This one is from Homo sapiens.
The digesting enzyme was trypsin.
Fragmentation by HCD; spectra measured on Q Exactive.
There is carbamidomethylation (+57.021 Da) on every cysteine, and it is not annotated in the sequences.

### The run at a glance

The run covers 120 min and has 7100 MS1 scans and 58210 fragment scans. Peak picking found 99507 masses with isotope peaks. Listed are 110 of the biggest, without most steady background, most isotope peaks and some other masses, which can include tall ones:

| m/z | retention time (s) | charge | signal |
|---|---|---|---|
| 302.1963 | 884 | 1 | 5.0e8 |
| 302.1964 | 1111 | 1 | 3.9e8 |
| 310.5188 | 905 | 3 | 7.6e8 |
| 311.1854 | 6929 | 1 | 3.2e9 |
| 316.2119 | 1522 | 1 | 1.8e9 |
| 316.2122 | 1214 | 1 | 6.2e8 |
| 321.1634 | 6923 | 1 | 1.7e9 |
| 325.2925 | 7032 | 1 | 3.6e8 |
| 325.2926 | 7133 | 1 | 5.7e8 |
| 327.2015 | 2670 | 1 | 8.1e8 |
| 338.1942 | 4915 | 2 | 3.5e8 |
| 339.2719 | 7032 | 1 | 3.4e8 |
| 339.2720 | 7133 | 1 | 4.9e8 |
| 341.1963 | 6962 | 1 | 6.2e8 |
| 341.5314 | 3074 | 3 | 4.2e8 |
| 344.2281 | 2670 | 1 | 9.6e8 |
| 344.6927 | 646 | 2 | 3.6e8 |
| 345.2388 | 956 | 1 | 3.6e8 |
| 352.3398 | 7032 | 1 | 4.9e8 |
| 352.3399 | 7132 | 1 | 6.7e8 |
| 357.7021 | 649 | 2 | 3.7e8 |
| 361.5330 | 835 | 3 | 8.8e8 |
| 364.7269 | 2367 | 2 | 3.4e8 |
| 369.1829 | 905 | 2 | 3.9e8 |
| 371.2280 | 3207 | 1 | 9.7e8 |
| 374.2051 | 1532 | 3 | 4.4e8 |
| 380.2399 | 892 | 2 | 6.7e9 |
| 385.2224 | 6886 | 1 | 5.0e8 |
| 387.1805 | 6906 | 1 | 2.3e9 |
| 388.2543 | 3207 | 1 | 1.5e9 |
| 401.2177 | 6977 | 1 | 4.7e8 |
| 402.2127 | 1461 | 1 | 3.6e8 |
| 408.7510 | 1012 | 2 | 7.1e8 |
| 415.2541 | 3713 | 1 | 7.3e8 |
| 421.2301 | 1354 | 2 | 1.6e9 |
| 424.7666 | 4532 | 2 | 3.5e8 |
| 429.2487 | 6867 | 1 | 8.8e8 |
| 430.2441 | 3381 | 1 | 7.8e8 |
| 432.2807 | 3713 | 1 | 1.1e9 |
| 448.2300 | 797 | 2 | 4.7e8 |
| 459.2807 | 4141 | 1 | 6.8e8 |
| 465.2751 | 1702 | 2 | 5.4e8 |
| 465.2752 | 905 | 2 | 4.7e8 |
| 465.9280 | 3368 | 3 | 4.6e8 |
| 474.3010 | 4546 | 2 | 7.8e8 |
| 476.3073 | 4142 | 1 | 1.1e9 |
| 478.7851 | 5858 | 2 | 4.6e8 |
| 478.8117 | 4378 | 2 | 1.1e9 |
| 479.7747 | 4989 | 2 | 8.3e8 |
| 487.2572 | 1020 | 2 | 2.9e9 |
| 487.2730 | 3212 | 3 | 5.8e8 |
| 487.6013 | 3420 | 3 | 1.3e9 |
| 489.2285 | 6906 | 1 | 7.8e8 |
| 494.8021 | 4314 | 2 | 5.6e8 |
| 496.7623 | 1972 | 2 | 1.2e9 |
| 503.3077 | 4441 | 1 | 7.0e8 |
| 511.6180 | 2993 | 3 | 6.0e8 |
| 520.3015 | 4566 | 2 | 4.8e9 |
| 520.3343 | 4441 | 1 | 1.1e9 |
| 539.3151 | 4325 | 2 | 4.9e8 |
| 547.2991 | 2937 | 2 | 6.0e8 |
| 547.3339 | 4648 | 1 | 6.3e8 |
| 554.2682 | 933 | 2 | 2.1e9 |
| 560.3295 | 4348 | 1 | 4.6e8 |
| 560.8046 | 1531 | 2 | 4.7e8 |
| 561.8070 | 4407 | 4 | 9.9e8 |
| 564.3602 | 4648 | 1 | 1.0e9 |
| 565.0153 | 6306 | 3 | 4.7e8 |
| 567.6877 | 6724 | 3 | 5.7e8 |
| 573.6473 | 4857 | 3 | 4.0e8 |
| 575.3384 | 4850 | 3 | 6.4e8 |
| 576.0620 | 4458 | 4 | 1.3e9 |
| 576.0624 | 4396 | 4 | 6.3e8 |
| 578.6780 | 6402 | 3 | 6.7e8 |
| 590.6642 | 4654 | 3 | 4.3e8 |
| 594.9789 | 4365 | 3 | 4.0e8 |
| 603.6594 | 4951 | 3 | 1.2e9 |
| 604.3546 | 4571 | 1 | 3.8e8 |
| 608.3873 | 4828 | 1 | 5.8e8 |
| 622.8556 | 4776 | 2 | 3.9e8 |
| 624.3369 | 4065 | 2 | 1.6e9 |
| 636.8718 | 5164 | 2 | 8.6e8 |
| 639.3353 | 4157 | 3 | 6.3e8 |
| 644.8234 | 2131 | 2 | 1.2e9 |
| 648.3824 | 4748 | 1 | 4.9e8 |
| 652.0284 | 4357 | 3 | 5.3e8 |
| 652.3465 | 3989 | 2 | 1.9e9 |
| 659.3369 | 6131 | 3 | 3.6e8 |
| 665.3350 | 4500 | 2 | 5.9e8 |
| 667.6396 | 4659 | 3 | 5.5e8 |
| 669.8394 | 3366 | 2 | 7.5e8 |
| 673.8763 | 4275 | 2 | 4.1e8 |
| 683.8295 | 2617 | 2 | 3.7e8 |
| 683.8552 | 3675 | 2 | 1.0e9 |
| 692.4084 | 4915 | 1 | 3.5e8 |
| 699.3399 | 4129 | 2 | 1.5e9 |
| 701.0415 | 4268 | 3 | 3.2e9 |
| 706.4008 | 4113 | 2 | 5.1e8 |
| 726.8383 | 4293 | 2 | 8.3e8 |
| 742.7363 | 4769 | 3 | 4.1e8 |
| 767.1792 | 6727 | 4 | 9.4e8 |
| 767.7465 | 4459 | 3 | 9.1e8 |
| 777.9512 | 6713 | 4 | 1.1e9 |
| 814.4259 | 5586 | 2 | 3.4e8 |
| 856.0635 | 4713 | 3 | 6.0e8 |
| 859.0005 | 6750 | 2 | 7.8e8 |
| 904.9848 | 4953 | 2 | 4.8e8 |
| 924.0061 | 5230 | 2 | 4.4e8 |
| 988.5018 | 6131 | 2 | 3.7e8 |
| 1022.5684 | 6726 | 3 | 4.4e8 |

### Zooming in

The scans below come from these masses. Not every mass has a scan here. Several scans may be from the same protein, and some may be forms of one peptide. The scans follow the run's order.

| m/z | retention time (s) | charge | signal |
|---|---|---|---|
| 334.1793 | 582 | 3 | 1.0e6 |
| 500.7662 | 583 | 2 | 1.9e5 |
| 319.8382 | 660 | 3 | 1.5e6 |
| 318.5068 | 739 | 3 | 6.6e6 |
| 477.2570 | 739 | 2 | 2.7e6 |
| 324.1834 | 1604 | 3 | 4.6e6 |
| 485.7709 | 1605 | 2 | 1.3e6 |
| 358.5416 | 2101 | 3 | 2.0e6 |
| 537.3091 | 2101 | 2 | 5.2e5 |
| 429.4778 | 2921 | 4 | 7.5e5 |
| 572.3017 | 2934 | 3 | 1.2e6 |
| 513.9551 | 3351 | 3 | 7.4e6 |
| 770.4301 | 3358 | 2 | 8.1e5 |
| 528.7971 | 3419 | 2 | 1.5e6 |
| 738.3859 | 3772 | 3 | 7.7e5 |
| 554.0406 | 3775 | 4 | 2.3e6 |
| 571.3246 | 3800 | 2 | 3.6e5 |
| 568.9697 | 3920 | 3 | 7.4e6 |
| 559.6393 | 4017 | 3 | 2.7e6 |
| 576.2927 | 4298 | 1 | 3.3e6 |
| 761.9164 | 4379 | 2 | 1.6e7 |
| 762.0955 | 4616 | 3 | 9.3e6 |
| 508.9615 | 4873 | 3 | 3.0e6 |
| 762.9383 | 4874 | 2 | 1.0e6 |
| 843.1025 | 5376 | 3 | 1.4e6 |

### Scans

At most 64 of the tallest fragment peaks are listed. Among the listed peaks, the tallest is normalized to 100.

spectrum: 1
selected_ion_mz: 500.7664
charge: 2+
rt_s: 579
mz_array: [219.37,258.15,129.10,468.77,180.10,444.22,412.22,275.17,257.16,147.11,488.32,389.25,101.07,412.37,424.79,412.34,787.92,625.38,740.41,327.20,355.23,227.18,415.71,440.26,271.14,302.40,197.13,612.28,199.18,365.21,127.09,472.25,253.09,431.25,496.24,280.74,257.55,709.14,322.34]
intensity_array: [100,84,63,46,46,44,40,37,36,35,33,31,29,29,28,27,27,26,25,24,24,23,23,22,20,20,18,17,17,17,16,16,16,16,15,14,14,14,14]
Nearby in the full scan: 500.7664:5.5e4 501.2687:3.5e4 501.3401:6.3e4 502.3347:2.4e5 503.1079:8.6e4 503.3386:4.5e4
Marked peaks:
147.11,y1 +K
389.25,y2 +K(gg)
488.32,y3 +V
625.38,y4 +H
740.41,y5 +D
444.22,y6^2+ +M(ox)
612.28,b5
129.10,y1-18
412.22,y6-64^2+
197.13,b2-64
468.77,precursor-64^2+
Leading candidate: IM(ox)DHVK(gg)K
Assignment confidence: 0.99

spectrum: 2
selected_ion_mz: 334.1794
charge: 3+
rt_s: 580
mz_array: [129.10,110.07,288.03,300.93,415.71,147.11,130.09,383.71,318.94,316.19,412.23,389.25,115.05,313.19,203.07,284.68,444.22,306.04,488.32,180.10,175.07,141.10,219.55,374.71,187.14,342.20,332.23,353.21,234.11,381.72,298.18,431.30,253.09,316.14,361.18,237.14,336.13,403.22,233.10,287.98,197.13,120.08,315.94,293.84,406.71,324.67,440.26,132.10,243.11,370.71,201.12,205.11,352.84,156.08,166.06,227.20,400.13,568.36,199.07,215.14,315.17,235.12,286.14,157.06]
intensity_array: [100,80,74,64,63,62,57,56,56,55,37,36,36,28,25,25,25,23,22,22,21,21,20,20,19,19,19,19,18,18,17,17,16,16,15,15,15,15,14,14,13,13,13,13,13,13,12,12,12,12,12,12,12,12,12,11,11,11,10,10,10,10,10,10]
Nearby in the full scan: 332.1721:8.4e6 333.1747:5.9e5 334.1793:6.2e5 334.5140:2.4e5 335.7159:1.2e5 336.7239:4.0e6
Same neutral mass as scan 1, at another charge and at about the same time. Shared peaks include that scan's y1, y2, y3 and y6^2+.
Marked peaks:
147.11,y1 +K
389.25,y2 +K(gg)
488.32,y3 +V
313.19,y4^2+ +H
370.71,y5^2+ +D
444.22,y6^2+ +M(ox)
129.10,y1-18
130.09,y1-17
412.23,y6-64^2+
197.13,b2-64
400.13,int M(ox)DH
110.07,imm H
Leading candidate: IM(ox)DHVK(gg)K
Assignment confidence: 0.99

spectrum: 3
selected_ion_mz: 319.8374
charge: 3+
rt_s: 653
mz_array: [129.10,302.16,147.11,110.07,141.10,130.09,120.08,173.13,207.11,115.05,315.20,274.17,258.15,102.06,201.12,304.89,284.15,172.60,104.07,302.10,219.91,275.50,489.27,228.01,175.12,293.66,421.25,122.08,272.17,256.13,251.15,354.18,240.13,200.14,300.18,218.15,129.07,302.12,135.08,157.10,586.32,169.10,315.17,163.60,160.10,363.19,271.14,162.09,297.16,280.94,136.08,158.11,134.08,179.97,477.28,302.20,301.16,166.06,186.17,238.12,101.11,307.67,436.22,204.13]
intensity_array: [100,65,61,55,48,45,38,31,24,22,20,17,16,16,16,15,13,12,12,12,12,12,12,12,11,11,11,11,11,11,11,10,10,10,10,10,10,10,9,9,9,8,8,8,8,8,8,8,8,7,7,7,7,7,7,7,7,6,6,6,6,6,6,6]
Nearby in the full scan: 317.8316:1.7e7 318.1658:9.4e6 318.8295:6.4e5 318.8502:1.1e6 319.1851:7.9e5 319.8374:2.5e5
Marked peaks:
147.11,y1 +K
218.15,y2 +A
315.20,y3 +P
158.11,y3^2+
489.27,y5 +SS
586.32,y6 +P
293.66,y6^2+
129.10,y1-18
130.09,y1-17
200.14,y2-18
201.12,y2-17
354.18,b2-18
102.06,a1
238.12,int SPA-18
256.13,int SPA
101.11,imm K
Leading candidate: EK(gg)PSSPAK
Assignment confidence: 0.65

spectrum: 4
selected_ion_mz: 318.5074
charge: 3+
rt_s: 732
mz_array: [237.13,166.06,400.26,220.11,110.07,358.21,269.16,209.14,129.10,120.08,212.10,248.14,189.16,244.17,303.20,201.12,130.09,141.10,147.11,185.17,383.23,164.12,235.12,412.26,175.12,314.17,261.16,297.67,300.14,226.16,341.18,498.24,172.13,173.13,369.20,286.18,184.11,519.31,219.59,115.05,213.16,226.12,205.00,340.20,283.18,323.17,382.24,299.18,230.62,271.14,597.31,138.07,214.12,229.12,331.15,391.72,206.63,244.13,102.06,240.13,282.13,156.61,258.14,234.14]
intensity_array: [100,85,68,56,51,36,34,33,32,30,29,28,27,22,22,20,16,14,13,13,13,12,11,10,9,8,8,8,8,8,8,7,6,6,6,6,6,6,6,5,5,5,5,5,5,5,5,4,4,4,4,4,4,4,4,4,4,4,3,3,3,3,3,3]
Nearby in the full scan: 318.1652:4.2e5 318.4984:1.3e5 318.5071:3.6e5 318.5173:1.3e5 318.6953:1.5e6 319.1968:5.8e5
Marked peaks:
147.11,y1 +K
244.17,y2 +P
412.26,y4 +PA
206.63,y4^2+
340.20,b2 +K(gg)P
214.12,b3^2+ +S
129.10,y1-18
130.09,y1-17
226.16,y2-18
323.17,b2-17
Leading candidate: K(gg)PSDPAPK
Assignment confidence: 0.85
Alternative assignments: KPSDPAPK(gg) (0.05)

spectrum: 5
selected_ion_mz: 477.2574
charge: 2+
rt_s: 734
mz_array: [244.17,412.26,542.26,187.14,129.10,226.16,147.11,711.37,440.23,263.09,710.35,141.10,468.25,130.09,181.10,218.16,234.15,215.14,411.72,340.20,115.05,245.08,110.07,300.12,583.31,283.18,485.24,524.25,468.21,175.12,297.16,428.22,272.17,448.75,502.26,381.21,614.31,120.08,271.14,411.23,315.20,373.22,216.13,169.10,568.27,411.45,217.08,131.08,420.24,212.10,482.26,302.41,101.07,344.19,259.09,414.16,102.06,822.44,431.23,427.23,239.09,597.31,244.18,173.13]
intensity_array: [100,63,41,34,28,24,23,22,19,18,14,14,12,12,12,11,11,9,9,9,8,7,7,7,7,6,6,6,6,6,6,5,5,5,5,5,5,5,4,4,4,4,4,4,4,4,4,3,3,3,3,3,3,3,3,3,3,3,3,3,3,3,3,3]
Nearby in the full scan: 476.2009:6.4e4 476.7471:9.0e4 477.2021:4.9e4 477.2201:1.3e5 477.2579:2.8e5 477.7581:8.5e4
Same neutral mass as scan 4, at another charge and at about the same time. Shared peaks include that scan's b2, y1, y2 and y4.
Marked peaks:
147.11,y1 +K
244.17,y2 +P
315.20,y3 +A
412.26,y4 +P
614.31,y6 +SD
711.37,y7 +P
340.20,b2 +K(gg)P
427.23,b3 +S
542.26,b4 +D
710.35,b6 +PA
129.10,y1-18
130.09,y1-17
226.16,y2-18
524.25,b4-18
468.25,precursor-18^2+
141.10,int PA-28
169.10,int PA
300.12,int PSD
468.21,int PSDPA
Leading candidate: K(gg)PSDPAPK
Assignment confidence: 0.99

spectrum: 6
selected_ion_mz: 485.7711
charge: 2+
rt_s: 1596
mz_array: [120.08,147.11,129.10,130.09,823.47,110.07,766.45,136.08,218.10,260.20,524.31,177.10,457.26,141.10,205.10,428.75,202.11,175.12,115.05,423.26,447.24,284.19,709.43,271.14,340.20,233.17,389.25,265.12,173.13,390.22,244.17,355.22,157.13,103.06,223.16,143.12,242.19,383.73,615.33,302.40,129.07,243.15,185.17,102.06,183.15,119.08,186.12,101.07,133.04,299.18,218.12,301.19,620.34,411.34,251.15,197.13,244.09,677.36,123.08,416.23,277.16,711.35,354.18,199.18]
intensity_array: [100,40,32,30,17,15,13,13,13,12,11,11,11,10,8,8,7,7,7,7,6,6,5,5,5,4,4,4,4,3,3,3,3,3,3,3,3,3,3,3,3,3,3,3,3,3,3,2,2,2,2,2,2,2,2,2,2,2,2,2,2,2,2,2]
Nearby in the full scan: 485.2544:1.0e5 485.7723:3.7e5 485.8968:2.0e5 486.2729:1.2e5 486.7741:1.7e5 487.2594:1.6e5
Marked peaks:
147.11,y1 +K
260.20,y2 +L
423.26,y3 +Y
524.31,y4 +T
766.45,y5 +K(gg)
383.73,y5^2+
823.47,y6 +G
205.10,b2 +FG
447.24,b3 +K(gg)
711.35,b5 +TY
129.10,y1-18
130.09,y1-17
242.19,y2-18
177.10,a2
265.12,int TY
277.16,int YL
620.34,int K(gg)TYL
120.08,imm F
136.08,imm Y
Leading candidate: FGK(gg)TYLK
Assignment confidence: 0.99

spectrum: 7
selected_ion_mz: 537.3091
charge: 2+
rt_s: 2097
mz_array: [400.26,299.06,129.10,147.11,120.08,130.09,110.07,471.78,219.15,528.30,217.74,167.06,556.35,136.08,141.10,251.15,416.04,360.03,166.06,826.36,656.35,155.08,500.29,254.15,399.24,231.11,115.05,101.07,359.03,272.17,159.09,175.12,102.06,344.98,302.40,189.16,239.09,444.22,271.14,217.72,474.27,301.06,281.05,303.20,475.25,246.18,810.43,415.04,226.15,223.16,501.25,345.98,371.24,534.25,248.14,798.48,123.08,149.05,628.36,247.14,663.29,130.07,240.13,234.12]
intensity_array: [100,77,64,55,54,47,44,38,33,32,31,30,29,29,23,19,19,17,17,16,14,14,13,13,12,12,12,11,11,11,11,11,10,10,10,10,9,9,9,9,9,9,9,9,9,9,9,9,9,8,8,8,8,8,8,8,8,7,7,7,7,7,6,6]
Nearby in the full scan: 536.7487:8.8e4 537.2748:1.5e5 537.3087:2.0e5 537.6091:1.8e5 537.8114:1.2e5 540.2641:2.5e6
Marked peaks:
147.11,y1 +K
246.18,y2 +V
303.20,y3 +G
400.26,y4 +P
556.35,y6 +GV
798.48,y7 +K(gg)
129.10,y1-18
130.09,y1-17
501.25,b3-17
656.35,b5-18
810.43,b7-18
101.07,a1
248.14,a2
528.30,precursor-18^2+
254.15,int GVP
399.24,int K(gg)GV
120.08,imm F
Leading candidate: QFK(gg)GVPGVK
Assignment confidence: 0.99

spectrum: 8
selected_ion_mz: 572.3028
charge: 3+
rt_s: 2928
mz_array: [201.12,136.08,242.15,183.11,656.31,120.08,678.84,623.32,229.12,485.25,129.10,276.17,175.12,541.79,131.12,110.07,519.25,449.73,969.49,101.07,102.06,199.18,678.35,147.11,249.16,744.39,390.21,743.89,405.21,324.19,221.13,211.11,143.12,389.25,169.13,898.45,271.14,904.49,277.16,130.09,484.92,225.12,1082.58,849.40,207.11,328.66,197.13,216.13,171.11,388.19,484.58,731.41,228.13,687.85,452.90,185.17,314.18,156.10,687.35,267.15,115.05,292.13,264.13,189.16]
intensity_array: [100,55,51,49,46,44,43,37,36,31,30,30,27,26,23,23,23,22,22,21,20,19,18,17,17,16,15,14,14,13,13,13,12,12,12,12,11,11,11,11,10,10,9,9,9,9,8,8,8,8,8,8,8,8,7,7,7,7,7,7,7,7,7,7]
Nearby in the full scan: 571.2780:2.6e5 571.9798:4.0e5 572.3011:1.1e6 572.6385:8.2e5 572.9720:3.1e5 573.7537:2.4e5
Marked peaks:
175.12,y1 +R
276.17,y2 +T
390.21,y3 +N
519.25,y4 +E
656.31,y5 +H
328.66,y5^2+
898.45,y6 +K(gg)
449.73,y6^2+
969.49,y7 +A
485.25,y7^2+
1082.58,y8 +L
541.79,y8^2+
623.32,y9^2+ +Y
687.35,y10^2+ +Q
743.89,y11^2+ +L
229.12,b2 +EV
678.35,y10-18^2+
678.84,y10-17^2+
211.11,b2-18
324.19,b3-18
102.06,a1
201.12,a2
242.15,int LQ
249.16,int YL-28
264.13,int QY-28
277.16,int YL
292.13,int QY
314.18,int AK(gg)
405.21,int LQY
101.07,imm Q
110.07,imm H
136.08,imm Y
687.85,y10^2+ M+1
744.39,y11^2+ M+1
Leading candidate: EVLQYLAK(gg)HENTR
Assignment confidence: 0.99

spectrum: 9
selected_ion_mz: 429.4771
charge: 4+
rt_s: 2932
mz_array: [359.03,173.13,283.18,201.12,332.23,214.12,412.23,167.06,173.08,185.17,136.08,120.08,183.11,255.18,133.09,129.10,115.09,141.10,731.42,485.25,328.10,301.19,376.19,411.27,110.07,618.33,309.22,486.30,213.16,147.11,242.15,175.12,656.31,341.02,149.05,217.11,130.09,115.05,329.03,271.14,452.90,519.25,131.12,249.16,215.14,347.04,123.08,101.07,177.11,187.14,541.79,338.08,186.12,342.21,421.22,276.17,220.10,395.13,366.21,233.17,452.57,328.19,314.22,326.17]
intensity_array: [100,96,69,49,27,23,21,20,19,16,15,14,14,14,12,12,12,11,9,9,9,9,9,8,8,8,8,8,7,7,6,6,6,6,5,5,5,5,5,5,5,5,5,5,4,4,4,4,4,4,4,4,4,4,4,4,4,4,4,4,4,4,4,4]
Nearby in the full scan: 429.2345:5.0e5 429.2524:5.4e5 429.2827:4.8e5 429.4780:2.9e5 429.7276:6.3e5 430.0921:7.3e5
The same neutral mass as scan 8, at another charge and at about the same time. Recurring here: scan 8's y1, y2, y4, y5, y7^2+ and y8^2+.
Marked peaks:
175.12,y1 +R
276.17,y2 +T
519.25,y4 +EN
656.31,y5 +H
485.25,y7^2+ +AK(gg)
541.79,y8^2+ +L
201.12,a2
101.07,imm Q
110.07,imm H
136.08,imm Y
Leading candidate: EVLQYLAK(gg)HENTR
Assignment confidence: 0.90

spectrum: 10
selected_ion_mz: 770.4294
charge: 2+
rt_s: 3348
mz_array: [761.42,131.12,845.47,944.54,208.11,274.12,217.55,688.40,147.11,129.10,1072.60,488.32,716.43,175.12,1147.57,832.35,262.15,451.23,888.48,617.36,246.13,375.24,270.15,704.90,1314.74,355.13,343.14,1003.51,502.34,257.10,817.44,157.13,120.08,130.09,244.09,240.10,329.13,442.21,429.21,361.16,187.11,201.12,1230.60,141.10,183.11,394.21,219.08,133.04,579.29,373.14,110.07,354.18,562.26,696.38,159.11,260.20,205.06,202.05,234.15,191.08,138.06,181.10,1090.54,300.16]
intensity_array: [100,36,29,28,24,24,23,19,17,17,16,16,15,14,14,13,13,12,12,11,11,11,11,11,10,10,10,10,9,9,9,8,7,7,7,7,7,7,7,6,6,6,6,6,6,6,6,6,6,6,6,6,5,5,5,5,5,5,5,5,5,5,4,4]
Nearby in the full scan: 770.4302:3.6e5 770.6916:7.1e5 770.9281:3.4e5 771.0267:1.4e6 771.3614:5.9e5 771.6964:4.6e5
Marked peaks:
175.12,y1 +R
262.15,y2 +S
375.24,y3 +L
488.32,y4 +L
617.36,y5 +E
716.43,y6 +V
845.47,y7 +E
944.54,y8 +V
1072.60,y9 +Q
1314.74,y10 +K(gg)
208.11,b2-18
451.23,b3-17
579.29,b4-17
761.42,precursor-18^2+
183.11,int LS-18
201.12,int LS
Leading candidate: QPK(gg)QVEVELLSR
Assignment confidence: 0.99

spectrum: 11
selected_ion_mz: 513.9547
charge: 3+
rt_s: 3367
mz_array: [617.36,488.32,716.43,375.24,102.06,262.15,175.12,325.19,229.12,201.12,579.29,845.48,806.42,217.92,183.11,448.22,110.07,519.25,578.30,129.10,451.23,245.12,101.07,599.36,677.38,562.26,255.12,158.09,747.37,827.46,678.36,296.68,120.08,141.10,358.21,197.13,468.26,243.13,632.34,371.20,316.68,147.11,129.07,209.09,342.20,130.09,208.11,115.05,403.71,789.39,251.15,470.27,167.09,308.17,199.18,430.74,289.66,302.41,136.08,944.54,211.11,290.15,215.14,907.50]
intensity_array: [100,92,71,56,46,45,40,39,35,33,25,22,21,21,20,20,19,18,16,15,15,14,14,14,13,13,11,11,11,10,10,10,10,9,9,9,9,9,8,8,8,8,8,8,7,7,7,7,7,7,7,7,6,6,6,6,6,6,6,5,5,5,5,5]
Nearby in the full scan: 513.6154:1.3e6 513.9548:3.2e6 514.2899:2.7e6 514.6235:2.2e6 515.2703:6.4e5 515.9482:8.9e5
Same neutral mass as scan 10, at another charge and at about the same time. Recurring here: that scan's y1, y2, y3, y4, y5, y6, y7 and y8.
Marked peaks:
175.12,y1 +R
262.15,y2 +S
375.24,y3 +L
488.32,y4 +L
617.36,y5 +E
716.43,y6 +V
845.48,y7 +E
944.54,y8 +V
468.26,b3 +QPK(gg)
158.09,y1-17
245.12,y2-17
358.21,y3-17
599.36,y5-18
827.46,y7-18
208.11,b2-18
209.09,b2-17
451.23,b3-17
578.30,b4-18
579.29,b4-17
289.66,b4-18^2+
290.15,b4-17^2+
677.38,b5-18
678.36,b5-17
806.42,b6-18
403.71,b6-18^2+
101.07,a1
183.11,int LS-18
201.12,int LS
211.11,int VE-18
215.14,int EL-28
229.12,int VE
243.13,int EL
342.20,int VEL
371.20,int K(gg)Q
470.27,int K(gg)QV
102.06,imm E
Leading candidate: QPK(gg)QVEVELLSR
Assignment confidence: 0.99

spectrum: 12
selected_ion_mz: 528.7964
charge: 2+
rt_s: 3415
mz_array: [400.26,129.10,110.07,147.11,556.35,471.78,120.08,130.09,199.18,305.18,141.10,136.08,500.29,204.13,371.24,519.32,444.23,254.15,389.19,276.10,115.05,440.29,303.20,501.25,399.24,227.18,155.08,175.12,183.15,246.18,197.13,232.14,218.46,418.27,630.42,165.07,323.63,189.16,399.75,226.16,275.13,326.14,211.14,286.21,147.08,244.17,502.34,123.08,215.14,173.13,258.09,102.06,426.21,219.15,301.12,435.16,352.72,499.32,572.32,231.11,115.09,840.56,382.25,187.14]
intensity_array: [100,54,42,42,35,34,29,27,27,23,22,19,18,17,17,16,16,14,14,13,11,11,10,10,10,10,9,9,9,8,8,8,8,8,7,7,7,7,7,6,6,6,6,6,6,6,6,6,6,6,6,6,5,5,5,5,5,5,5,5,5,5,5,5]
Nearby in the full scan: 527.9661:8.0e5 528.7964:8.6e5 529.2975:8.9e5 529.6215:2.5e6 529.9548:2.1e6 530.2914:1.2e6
Against scan 7, this peptide measures about 17.03 Da lighter. Shared peaks include scan 7's y1, y2, y3, y4 and y6.
Marked peaks:
147.11,y1 +K
246.18,y2 +V
303.20,y3 +G
400.26,y4 +P
499.32,y5 +V
556.35,y6 +G
399.75,y7^2+ +K(gg)
501.25,b3 +(pyro)-QFK(gg)
129.10,y1-18
130.09,y1-17
382.25,y4-18
231.11,a2
254.15,int GVP
399.24,int K(gg)GV
120.08,imm F
Leading candidate: (pyro)-QFK(gg)GVPGVK
Assignment confidence: 0.99

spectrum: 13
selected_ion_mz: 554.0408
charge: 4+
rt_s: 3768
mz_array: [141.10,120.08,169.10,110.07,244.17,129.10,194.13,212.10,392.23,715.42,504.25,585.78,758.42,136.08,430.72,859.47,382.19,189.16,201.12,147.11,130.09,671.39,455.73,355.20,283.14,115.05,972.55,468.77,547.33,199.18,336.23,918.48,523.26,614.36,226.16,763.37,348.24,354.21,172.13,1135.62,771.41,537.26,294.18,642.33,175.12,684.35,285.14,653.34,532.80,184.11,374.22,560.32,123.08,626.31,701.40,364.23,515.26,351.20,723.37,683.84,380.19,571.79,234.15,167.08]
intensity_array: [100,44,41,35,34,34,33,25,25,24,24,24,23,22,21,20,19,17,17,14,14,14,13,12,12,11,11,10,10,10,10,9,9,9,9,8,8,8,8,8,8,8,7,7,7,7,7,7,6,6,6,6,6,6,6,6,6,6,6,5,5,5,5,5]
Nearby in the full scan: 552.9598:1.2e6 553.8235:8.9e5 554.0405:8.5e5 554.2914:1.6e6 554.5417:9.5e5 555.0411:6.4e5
Marked peaks:
147.11,y1 +K
244.17,y2 +P
614.36,y4 +K(gg)Q
671.39,y5 +G
758.42,y6 +S
859.47,y7 +T
972.55,y8 +L
1135.62,y9 +Y
169.10,b2 +AP
380.19,b4 +PN
129.10,y1-18
130.09,y1-17
226.16,y2-18
354.21,y3-18
355.20,y3-17
763.37,b14-17^2+
141.10,a2
184.11,int PN-28
212.10,int PN
283.14,int PNA
285.14,int HF
515.26,int SGK(gg)Q
626.31,int PNATLE
110.07,imm H
120.08,imm F
136.08,imm Y
Leading candidate: APPNATLEHFYLTSGK(gg)QPK
Assignment confidence: 0.99

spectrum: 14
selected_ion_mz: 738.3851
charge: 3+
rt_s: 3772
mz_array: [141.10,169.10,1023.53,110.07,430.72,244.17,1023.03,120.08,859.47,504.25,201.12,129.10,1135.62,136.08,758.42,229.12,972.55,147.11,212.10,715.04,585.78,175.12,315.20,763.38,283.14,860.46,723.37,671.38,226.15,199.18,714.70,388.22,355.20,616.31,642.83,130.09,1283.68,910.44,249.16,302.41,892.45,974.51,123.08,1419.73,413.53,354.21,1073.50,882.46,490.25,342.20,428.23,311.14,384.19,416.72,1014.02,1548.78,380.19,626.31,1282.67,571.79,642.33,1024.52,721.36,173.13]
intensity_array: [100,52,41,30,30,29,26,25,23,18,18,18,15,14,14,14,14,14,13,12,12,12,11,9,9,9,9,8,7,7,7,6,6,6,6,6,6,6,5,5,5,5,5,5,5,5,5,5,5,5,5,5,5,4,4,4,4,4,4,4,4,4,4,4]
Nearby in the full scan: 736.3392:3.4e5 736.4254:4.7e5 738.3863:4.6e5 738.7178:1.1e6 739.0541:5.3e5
Same neutral mass as scan 13, at another charge and at about the same time. The peaks in common include that scan's b4, y1, y2, y5, y6, y7, y8 and y9.
Marked peaks:
147.11,y1 +K
244.17,y2 +P
671.38,y5 +GK(gg)Q
758.42,y6 +S
859.47,y7 +T
972.55,y8 +L
1135.62,y9 +Y
1282.67,y10 +F
1419.73,y11 +H
1548.78,y12 +E
974.51,y16^2+
1023.03,y17^2+ +P
714.70,y18^3+ +P
169.10,b2 +AP
380.19,b4 +PN
129.10,y1-18
130.09,y1-17
226.15,y2-18
354.21,y3-18
355.20,y3-17
1014.02,y17-18^2+
763.38,b14-17^2+
141.10,a2
212.10,int PN
283.14,int PNA
311.14,int FY
384.19,int PNAT
428.23,int GK(gg)Q
626.31,int PNATLE
110.07,imm H
120.08,imm F
136.08,imm Y
715.04,y18^3+ M+1
1023.53,y17^2+ M+1
1283.68,y10 M+1
Leading candidate: APPNATLEHFYLTSGK(gg)QPK
Assignment confidence: 0.99

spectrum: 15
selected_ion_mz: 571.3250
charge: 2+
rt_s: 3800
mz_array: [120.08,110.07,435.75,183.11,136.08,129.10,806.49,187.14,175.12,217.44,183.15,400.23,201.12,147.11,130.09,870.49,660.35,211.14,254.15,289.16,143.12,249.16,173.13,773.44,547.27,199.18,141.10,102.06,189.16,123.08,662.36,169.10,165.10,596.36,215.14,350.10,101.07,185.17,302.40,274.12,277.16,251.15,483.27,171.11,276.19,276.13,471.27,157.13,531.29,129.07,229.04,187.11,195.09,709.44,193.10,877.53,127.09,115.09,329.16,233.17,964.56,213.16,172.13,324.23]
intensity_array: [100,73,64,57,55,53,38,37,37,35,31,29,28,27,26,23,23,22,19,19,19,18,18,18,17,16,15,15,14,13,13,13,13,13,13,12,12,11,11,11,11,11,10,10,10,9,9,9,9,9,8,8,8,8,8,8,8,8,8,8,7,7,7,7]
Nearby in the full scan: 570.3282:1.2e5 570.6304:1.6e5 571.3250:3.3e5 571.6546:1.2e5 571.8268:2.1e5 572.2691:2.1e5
Marked peaks:
175.12,y1 +R
400.23,y3 +PQ
547.27,y4 +M(ox)
660.35,y5 +L
773.44,y6 +L
870.49,y7 +P
435.75,y7^2+
471.27,y8^2+ +A
201.12,b2 +IS
483.27,y4-64
596.36,y5-64
709.44,y6-64
806.49,y7-64
877.53,y8-64
964.56,y9-64
183.11,b2-18
254.15,b3-18
173.13,a2
324.23,int PLL
101.07,imm Q
Leading candidate: ISAPLLM(ox)PQR
Assignment confidence: 0.99

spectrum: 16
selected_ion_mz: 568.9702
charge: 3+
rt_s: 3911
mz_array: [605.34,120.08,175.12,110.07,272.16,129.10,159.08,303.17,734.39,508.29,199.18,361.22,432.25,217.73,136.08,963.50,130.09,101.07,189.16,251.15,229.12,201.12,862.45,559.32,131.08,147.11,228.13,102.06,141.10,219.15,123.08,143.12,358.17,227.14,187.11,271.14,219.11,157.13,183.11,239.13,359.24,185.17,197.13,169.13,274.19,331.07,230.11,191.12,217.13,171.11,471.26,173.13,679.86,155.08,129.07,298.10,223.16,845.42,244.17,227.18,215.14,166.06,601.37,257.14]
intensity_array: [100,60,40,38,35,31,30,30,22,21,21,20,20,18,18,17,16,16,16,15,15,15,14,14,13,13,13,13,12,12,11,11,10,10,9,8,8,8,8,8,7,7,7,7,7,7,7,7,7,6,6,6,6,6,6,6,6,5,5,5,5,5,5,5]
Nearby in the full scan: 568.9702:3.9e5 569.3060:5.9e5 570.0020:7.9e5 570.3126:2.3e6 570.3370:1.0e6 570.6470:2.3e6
Marked peaks:
175.12,y1 +R
274.19,y2 +V
361.22,y3 +S
508.29,y4 +F
605.34,y5 +P
303.17,y5^2+
734.39,y6 +E
862.45,y7 +Q
963.50,y8 +T
159.08,b2 +TG
272.16,b3 +L
845.42,y7-17
131.08,a2
244.17,a3
143.12,int GL-28
171.11,int GL
187.11,int SV
199.18,int LI-28
201.12,int ID-28
227.18,int LI
229.12,int ID
230.11,int TQ
358.17,int DK(gg)
471.26,int IDK(gg)
101.07,imm Q
102.06,imm E
120.08,imm F
Leading candidate: TGLIDK(gg)TQEPFSVR
Assignment confidence: 0.99

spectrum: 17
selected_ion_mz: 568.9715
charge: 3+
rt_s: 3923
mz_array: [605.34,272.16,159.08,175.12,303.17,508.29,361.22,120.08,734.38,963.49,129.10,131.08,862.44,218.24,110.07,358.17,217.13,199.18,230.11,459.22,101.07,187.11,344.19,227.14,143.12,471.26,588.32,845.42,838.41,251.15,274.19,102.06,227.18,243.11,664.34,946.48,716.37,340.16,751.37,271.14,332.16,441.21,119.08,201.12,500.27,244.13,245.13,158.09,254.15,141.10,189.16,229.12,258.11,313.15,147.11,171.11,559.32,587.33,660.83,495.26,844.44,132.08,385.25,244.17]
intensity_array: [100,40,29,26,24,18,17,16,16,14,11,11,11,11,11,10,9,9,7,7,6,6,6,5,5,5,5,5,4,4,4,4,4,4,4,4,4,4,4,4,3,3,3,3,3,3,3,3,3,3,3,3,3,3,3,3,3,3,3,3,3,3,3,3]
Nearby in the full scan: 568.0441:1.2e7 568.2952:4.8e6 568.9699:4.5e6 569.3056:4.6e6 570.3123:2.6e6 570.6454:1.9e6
Same precursor as scan 16 and at about the same time. The peaks in common include scan 16's y2, y3, y4, y5, y5^2+, y6, y7 and y8.
Marked peaks:
175.12,y1 +R
274.19,y2 +V
361.22,y3 +S
508.29,y4 +F
605.34,y5 +P
303.17,y5^2+
734.38,y6 +E
862.44,y7 +Q
963.49,y8 +T
660.83,y10^2+ +DK(gg)
159.08,b2 +TG
272.16,b3 +L
385.25,b4 +I
500.27,b5 +D
158.09,y1-17
344.19,y3-17
587.33,y5-18
588.32,y5-17
716.37,y6-18
844.44,y7-18
845.42,y7-17
254.15,b3-18
131.08,a2
244.17,a3
143.12,int GL-28
171.11,int GL
187.11,int SV
199.18,int LI-28
201.12,int ID-28
217.13,int PF-28
227.18,int LI
229.12,int ID
230.11,int TQ
245.13,int PF
258.11,int QE
332.16,int PFS
358.17,int DK(gg)
441.21,int DK(gg)T-18
459.22,int DK(gg)T
471.26,int IDK(gg)
101.07,imm Q
102.06,imm E
120.08,imm F
Leading candidate: TGLIDK(gg)TQEPFSVR
Assignment confidence: 0.99

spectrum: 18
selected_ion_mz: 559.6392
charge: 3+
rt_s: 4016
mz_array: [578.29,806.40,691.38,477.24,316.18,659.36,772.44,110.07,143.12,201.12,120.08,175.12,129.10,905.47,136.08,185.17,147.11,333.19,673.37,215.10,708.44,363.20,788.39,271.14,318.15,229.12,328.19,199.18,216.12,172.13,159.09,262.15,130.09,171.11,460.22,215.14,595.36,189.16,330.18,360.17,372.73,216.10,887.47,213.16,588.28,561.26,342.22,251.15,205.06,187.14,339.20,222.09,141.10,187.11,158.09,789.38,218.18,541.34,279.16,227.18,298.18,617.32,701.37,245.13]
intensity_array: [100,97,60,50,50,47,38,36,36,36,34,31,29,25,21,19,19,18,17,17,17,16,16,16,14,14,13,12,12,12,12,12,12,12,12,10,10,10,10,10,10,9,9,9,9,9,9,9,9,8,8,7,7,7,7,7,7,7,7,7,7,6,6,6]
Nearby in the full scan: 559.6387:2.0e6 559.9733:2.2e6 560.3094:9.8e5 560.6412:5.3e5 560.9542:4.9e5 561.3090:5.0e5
Marked peaks:
175.12,y1 +R
262.15,y2 +S
363.20,y3 +T
477.24,y4 +N
578.29,y5 +T
691.38,y6 +L
806.40,y7 +D
905.47,y8 +V
342.22,b2 +VK(gg)
659.36,b5 +M(ox)GL
330.18,b5^2+
772.44,b6 +L
158.09,y1-17
460.22,y4-17
561.26,y5-17
673.37,y6-18
788.39,y7-18
789.38,y7-17
887.47,y8-18
595.36,b5-64
708.44,b6-64
143.12,int GL-28
171.11,int GL
185.17,int LV-28
187.11,int VD-28
187.14,int LT-28
199.18,int LL-28
201.12,int DL-28
205.06,int M(ox)G
213.16,int LV
215.10,int VD
215.14,int LT
216.10,int TN
227.18,int LL
229.12,int DL
318.15,int M(ox)GL
328.19,int LVD
Leading candidate: VK(gg)M(ox)GLLVDLTNTSR
Assignment confidence: 0.99

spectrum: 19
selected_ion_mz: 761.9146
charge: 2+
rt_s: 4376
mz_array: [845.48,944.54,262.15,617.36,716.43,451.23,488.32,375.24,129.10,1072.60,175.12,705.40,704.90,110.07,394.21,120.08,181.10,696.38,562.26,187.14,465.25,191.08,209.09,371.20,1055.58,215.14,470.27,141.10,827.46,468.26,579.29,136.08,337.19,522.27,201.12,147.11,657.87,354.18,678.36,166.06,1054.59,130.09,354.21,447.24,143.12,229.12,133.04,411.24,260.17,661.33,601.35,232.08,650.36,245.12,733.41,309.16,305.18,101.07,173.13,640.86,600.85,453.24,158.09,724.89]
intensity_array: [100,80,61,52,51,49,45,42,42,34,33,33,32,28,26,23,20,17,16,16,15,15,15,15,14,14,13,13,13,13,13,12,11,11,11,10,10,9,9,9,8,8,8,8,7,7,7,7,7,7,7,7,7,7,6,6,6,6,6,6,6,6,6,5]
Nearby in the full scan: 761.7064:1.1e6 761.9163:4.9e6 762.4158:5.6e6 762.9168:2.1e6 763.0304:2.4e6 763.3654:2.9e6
Against scan 11, the neutral mass is about 17.03 Da lighter. Shared peaks include scan 11's y1, y2, y3, y4, y5, y6, y7 and y8. Moved by the same mass: scan 11's b3 to 451.23.
Marked peaks:
175.12,y1 +R
262.15,y2 +S
375.24,y3 +L
488.32,y4 +L
617.36,y5 +E
716.43,y6 +V
845.48,y7 +E
944.54,y8 +V
1072.60,y9 +Q
657.87,y10^2+ +K(gg)
209.09,b2 +(pyro)-QP
451.23,b3 +K(gg)
579.29,b4 +Q
678.36,b5 +V
158.09,y1-17
245.12,y2-17
827.46,y7-18
1054.59,y9-18
1055.58,y9-17
191.08,b2-18
562.26,b4-17
661.33,b5-17
181.10,a2
650.36,a5
173.13,int LS-28
201.12,int LS
229.12,int VE
371.20,int K(gg)Q
468.26,int PK(gg)Q
470.27,int K(gg)QV
101.07,imm Q
Leading candidate: (pyro)-QPK(gg)QVEVELLSR
Assignment confidence: 0.99

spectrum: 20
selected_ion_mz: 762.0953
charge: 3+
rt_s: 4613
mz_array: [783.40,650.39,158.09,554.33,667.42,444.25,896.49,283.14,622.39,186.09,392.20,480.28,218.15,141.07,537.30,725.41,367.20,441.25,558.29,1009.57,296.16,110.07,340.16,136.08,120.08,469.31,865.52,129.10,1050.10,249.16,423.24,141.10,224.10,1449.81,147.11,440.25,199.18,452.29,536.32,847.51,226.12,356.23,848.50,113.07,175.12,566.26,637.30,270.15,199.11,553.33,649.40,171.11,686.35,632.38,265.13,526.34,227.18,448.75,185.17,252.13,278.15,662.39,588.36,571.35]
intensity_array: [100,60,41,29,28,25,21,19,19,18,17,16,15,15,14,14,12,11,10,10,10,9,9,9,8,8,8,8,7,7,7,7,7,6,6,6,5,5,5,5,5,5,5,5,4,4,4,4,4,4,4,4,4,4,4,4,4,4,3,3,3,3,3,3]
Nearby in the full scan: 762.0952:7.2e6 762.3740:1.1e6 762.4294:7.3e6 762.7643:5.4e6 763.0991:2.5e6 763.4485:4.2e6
Marked peaks:
147.11,y1 +K
218.15,y2 +A
444.25,y4 +PE
558.29,y5 +N
686.35,y6 +Q
783.40,y7 +P
392.20,y7^2+
896.49,y8 +L
448.75,y8^2+
1009.57,y9 +L
1449.81,y12 +PTK(gg)
725.41,y12^2+
1050.10,y19^2+
186.09,b2 +NA
283.14,b3 +P
129.10,y1-18
265.13,b3-18
158.09,a2
171.11,int IG
199.11,int PT
199.18,int LL-28
226.12,int PQ
227.18,int LL
252.13,int PTA-18
270.15,int PTA
278.15,int PPT-18
296.16,int PPT
340.16,int PQN
356.23,int K(gg)L
367.20,int APPT
423.24,int PTK(gg)-18
440.25,int PTAIG
441.25,int PTK(gg)
452.29,int LLPQ
469.31,int K(gg)LL
480.28,int PPTAI
537.30,int PPTAIG
553.33,int PTAIGI
554.33,int IPTK(gg)
566.26,int PQNPE
637.30,int PQNPEA
667.42,int PTK(gg)LL
Leading candidate: NAPPTAIGIPTK(gg)LLPQNPEAK
Assignment confidence: 0.99

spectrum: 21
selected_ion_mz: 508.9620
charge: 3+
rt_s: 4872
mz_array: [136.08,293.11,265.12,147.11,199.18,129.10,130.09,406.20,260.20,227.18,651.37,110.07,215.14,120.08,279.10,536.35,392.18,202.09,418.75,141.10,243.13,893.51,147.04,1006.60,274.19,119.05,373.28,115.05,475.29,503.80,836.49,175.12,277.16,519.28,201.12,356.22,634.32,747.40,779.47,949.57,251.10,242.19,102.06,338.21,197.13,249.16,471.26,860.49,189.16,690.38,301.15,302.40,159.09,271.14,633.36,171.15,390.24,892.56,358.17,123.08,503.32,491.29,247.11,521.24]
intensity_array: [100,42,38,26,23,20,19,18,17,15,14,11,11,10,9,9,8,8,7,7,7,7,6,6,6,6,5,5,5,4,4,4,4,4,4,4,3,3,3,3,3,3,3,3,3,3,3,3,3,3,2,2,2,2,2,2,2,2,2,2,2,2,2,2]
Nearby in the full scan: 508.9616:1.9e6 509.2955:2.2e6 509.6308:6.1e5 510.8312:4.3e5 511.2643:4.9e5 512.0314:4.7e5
Marked peaks:
147.11,y1 +K
260.20,y2 +L
373.28,y3 +L
536.35,y4 +Y
651.37,y5 +D
893.51,y6 +K(gg)
1006.60,y7 +L
503.80,y7^2+
293.11,b2 +YE
406.20,b3 +L
519.28,b4 +L
129.10,y1-18
130.09,y1-17
242.19,y2-18
633.36,y5-18
265.12,a2
491.29,a4
199.18,int LL-28
215.14,int EL-28
227.18,int LL
243.13,int EL
249.16,int YL-28
251.10,int DY-28
277.16,int YL
279.10,int DY
338.21,int ELL-18
356.22,int ELL
358.17,int K(gg)D
390.24,int YLL
392.18,int DYL
471.26,int LK(gg)D
521.24,int K(gg)DY
634.32,int LK(gg)DY
102.06,imm E
136.08,imm Y
Leading candidate: YELLLK(gg)DYLLK
Assignment confidence: 0.99

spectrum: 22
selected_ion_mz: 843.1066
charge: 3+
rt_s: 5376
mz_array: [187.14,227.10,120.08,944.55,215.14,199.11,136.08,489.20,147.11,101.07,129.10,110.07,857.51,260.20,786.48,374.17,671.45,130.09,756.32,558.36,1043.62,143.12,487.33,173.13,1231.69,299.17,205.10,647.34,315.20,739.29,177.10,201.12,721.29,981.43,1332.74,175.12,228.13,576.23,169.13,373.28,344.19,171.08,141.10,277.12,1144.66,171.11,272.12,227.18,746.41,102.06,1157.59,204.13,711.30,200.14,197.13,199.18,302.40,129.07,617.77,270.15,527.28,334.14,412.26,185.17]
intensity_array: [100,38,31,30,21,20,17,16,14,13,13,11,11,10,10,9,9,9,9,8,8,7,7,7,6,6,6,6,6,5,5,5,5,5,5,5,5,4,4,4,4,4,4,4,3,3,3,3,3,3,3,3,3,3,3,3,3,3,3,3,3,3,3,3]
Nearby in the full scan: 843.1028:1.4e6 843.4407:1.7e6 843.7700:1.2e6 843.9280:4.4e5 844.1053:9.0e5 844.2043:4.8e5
Marked peaks:
147.11,y1 +K
260.20,y2 +L
373.28,y3 +L
187.14,y3^2+
487.33,y4 +N
558.36,y5 +A
671.45,y6 +L
786.48,y7 +D
857.51,y8 +A
944.55,y9 +S
1043.62,y10 +V
1144.66,y11 +T
1231.69,y12 +S
1332.74,y13 +T
215.14,b2 +TL
129.10,y1-18
130.09,y1-17
197.13,b2-18
173.13,int TV-28
199.11,int PE-28
199.18,int LL-28
200.14,int NL-28
201.12,int TV
227.10,int PE
227.18,int LL
228.13,int NL
277.12,int EF
299.17,int LAN
344.19,int K(gg)T
374.17,int PEF
412.26,int LANL
489.20,int PEFD
576.23,int PEFDS
739.29,int PEFDSY
102.06,imm E
120.08,imm F
136.08,imm Y
Leading candidate: TLPEFDSYK(gg)TSTVSADLANLLK
Assignment confidence: 0.99

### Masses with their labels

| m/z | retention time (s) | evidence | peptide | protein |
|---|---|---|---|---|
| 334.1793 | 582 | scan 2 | IM(ox)DHVK(gg)K | TYW1B (or a close relative) |
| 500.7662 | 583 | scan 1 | IM(ox)DHVK(gg)K | TYW1B (or a close relative) |
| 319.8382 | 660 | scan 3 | EK(gg)PSSPAK (uncertain) | BHLHE40, if the peptide is right |
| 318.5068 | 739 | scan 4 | K(gg)PSDPAPK (site uncertain) | BHLHE40 |
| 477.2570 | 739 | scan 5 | K(gg)PSDPAPK | BHLHE40 |
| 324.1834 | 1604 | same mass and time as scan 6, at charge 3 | FGK(gg)TYLK | TYW1B (or a close relative) |
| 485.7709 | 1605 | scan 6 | FGK(gg)TYLK | TYW1B (or a close relative) |
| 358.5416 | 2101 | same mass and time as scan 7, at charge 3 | QFK(gg)GVPGVK | TYW1B (or a close relative) |
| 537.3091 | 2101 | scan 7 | QFK(gg)GVPGVK | TYW1B (or a close relative) |
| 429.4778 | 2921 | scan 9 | EVLQYLAK(gg)HENTR | BHLHE40 |
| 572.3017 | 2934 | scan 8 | EVLQYLAK(gg)HENTR | BHLHE40 |
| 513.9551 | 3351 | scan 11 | QPK(gg)QVEVELLSR | CERS2 |
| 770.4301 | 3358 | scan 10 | QPK(gg)QVEVELLSR | CERS2 |
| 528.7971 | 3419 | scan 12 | (pyro)-QFK(gg)GVPGVK | TYW1B (or a close relative) |
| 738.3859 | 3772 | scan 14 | APPNATLEHFYLTSGK(gg)QPK | CERS2 |
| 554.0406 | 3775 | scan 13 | APPNATLEHFYLTSGK(gg)QPK | CERS2 |
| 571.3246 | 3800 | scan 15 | ISAPLLM(ox)PQR | BHLHE40 |
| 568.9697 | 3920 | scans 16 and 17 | TGLIDK(gg)TQEPFSVR | RNGTT |
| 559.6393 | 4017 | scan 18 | VK(gg)M(ox)GLLVDLTNTSR | RNGTT |
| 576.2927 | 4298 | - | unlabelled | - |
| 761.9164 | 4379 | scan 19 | (pyro)-QPK(gg)QVEVELLSR | CERS2 |
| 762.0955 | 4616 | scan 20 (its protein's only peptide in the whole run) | NAPPTAIGIPTK(gg)LLPQNPEAK | VPS9D1 (rests on one peptide) |
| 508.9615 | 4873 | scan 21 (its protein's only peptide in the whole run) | YELLLK(gg)DYLLK | FGD1 (rests on one peptide) |
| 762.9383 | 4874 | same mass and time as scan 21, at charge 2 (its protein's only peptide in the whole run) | YELLLK(gg)DYLLK | FGD1 (rests on one peptide) |
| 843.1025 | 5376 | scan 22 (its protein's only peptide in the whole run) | TLPEFDSYK(gg)TSTVSADLANLLK | CABIN1 (rests on one peptide) |

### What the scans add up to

- Scans 1, 2, 6, 7 and 12: 3 peptides of S-adenosyl-L-methionine-dependent tRNA 4-demethylwyosine synthase TYW1B (TYW1B, Q6NUM6). These scans cover residues 118-124, 274-280 and 395-403 of its 668 residues. Each could also come from a close relative.
- Scans 4, 5, 8, 9 and 15: 3 peptides of Class E basic helix-loop-helix protein 40 (BHLHE40, O14503). These scans cover residues 152-164, 190-197 and 371-380 of its 412 residues. Scan 3 may belong here too.
- Scans 10, 11, 13, 14 and 19: 2 peptides of Ceramide synthase 2 (CERS2, Q96G23). These scans cover residues 78-105 of its 380 residues.
- Scans 16, 17 and 18: 2 peptides of mRNA-capping enzyme (RNGTT, O60942). These scans cover residues 59-72 and 398-411 of its 597 residues.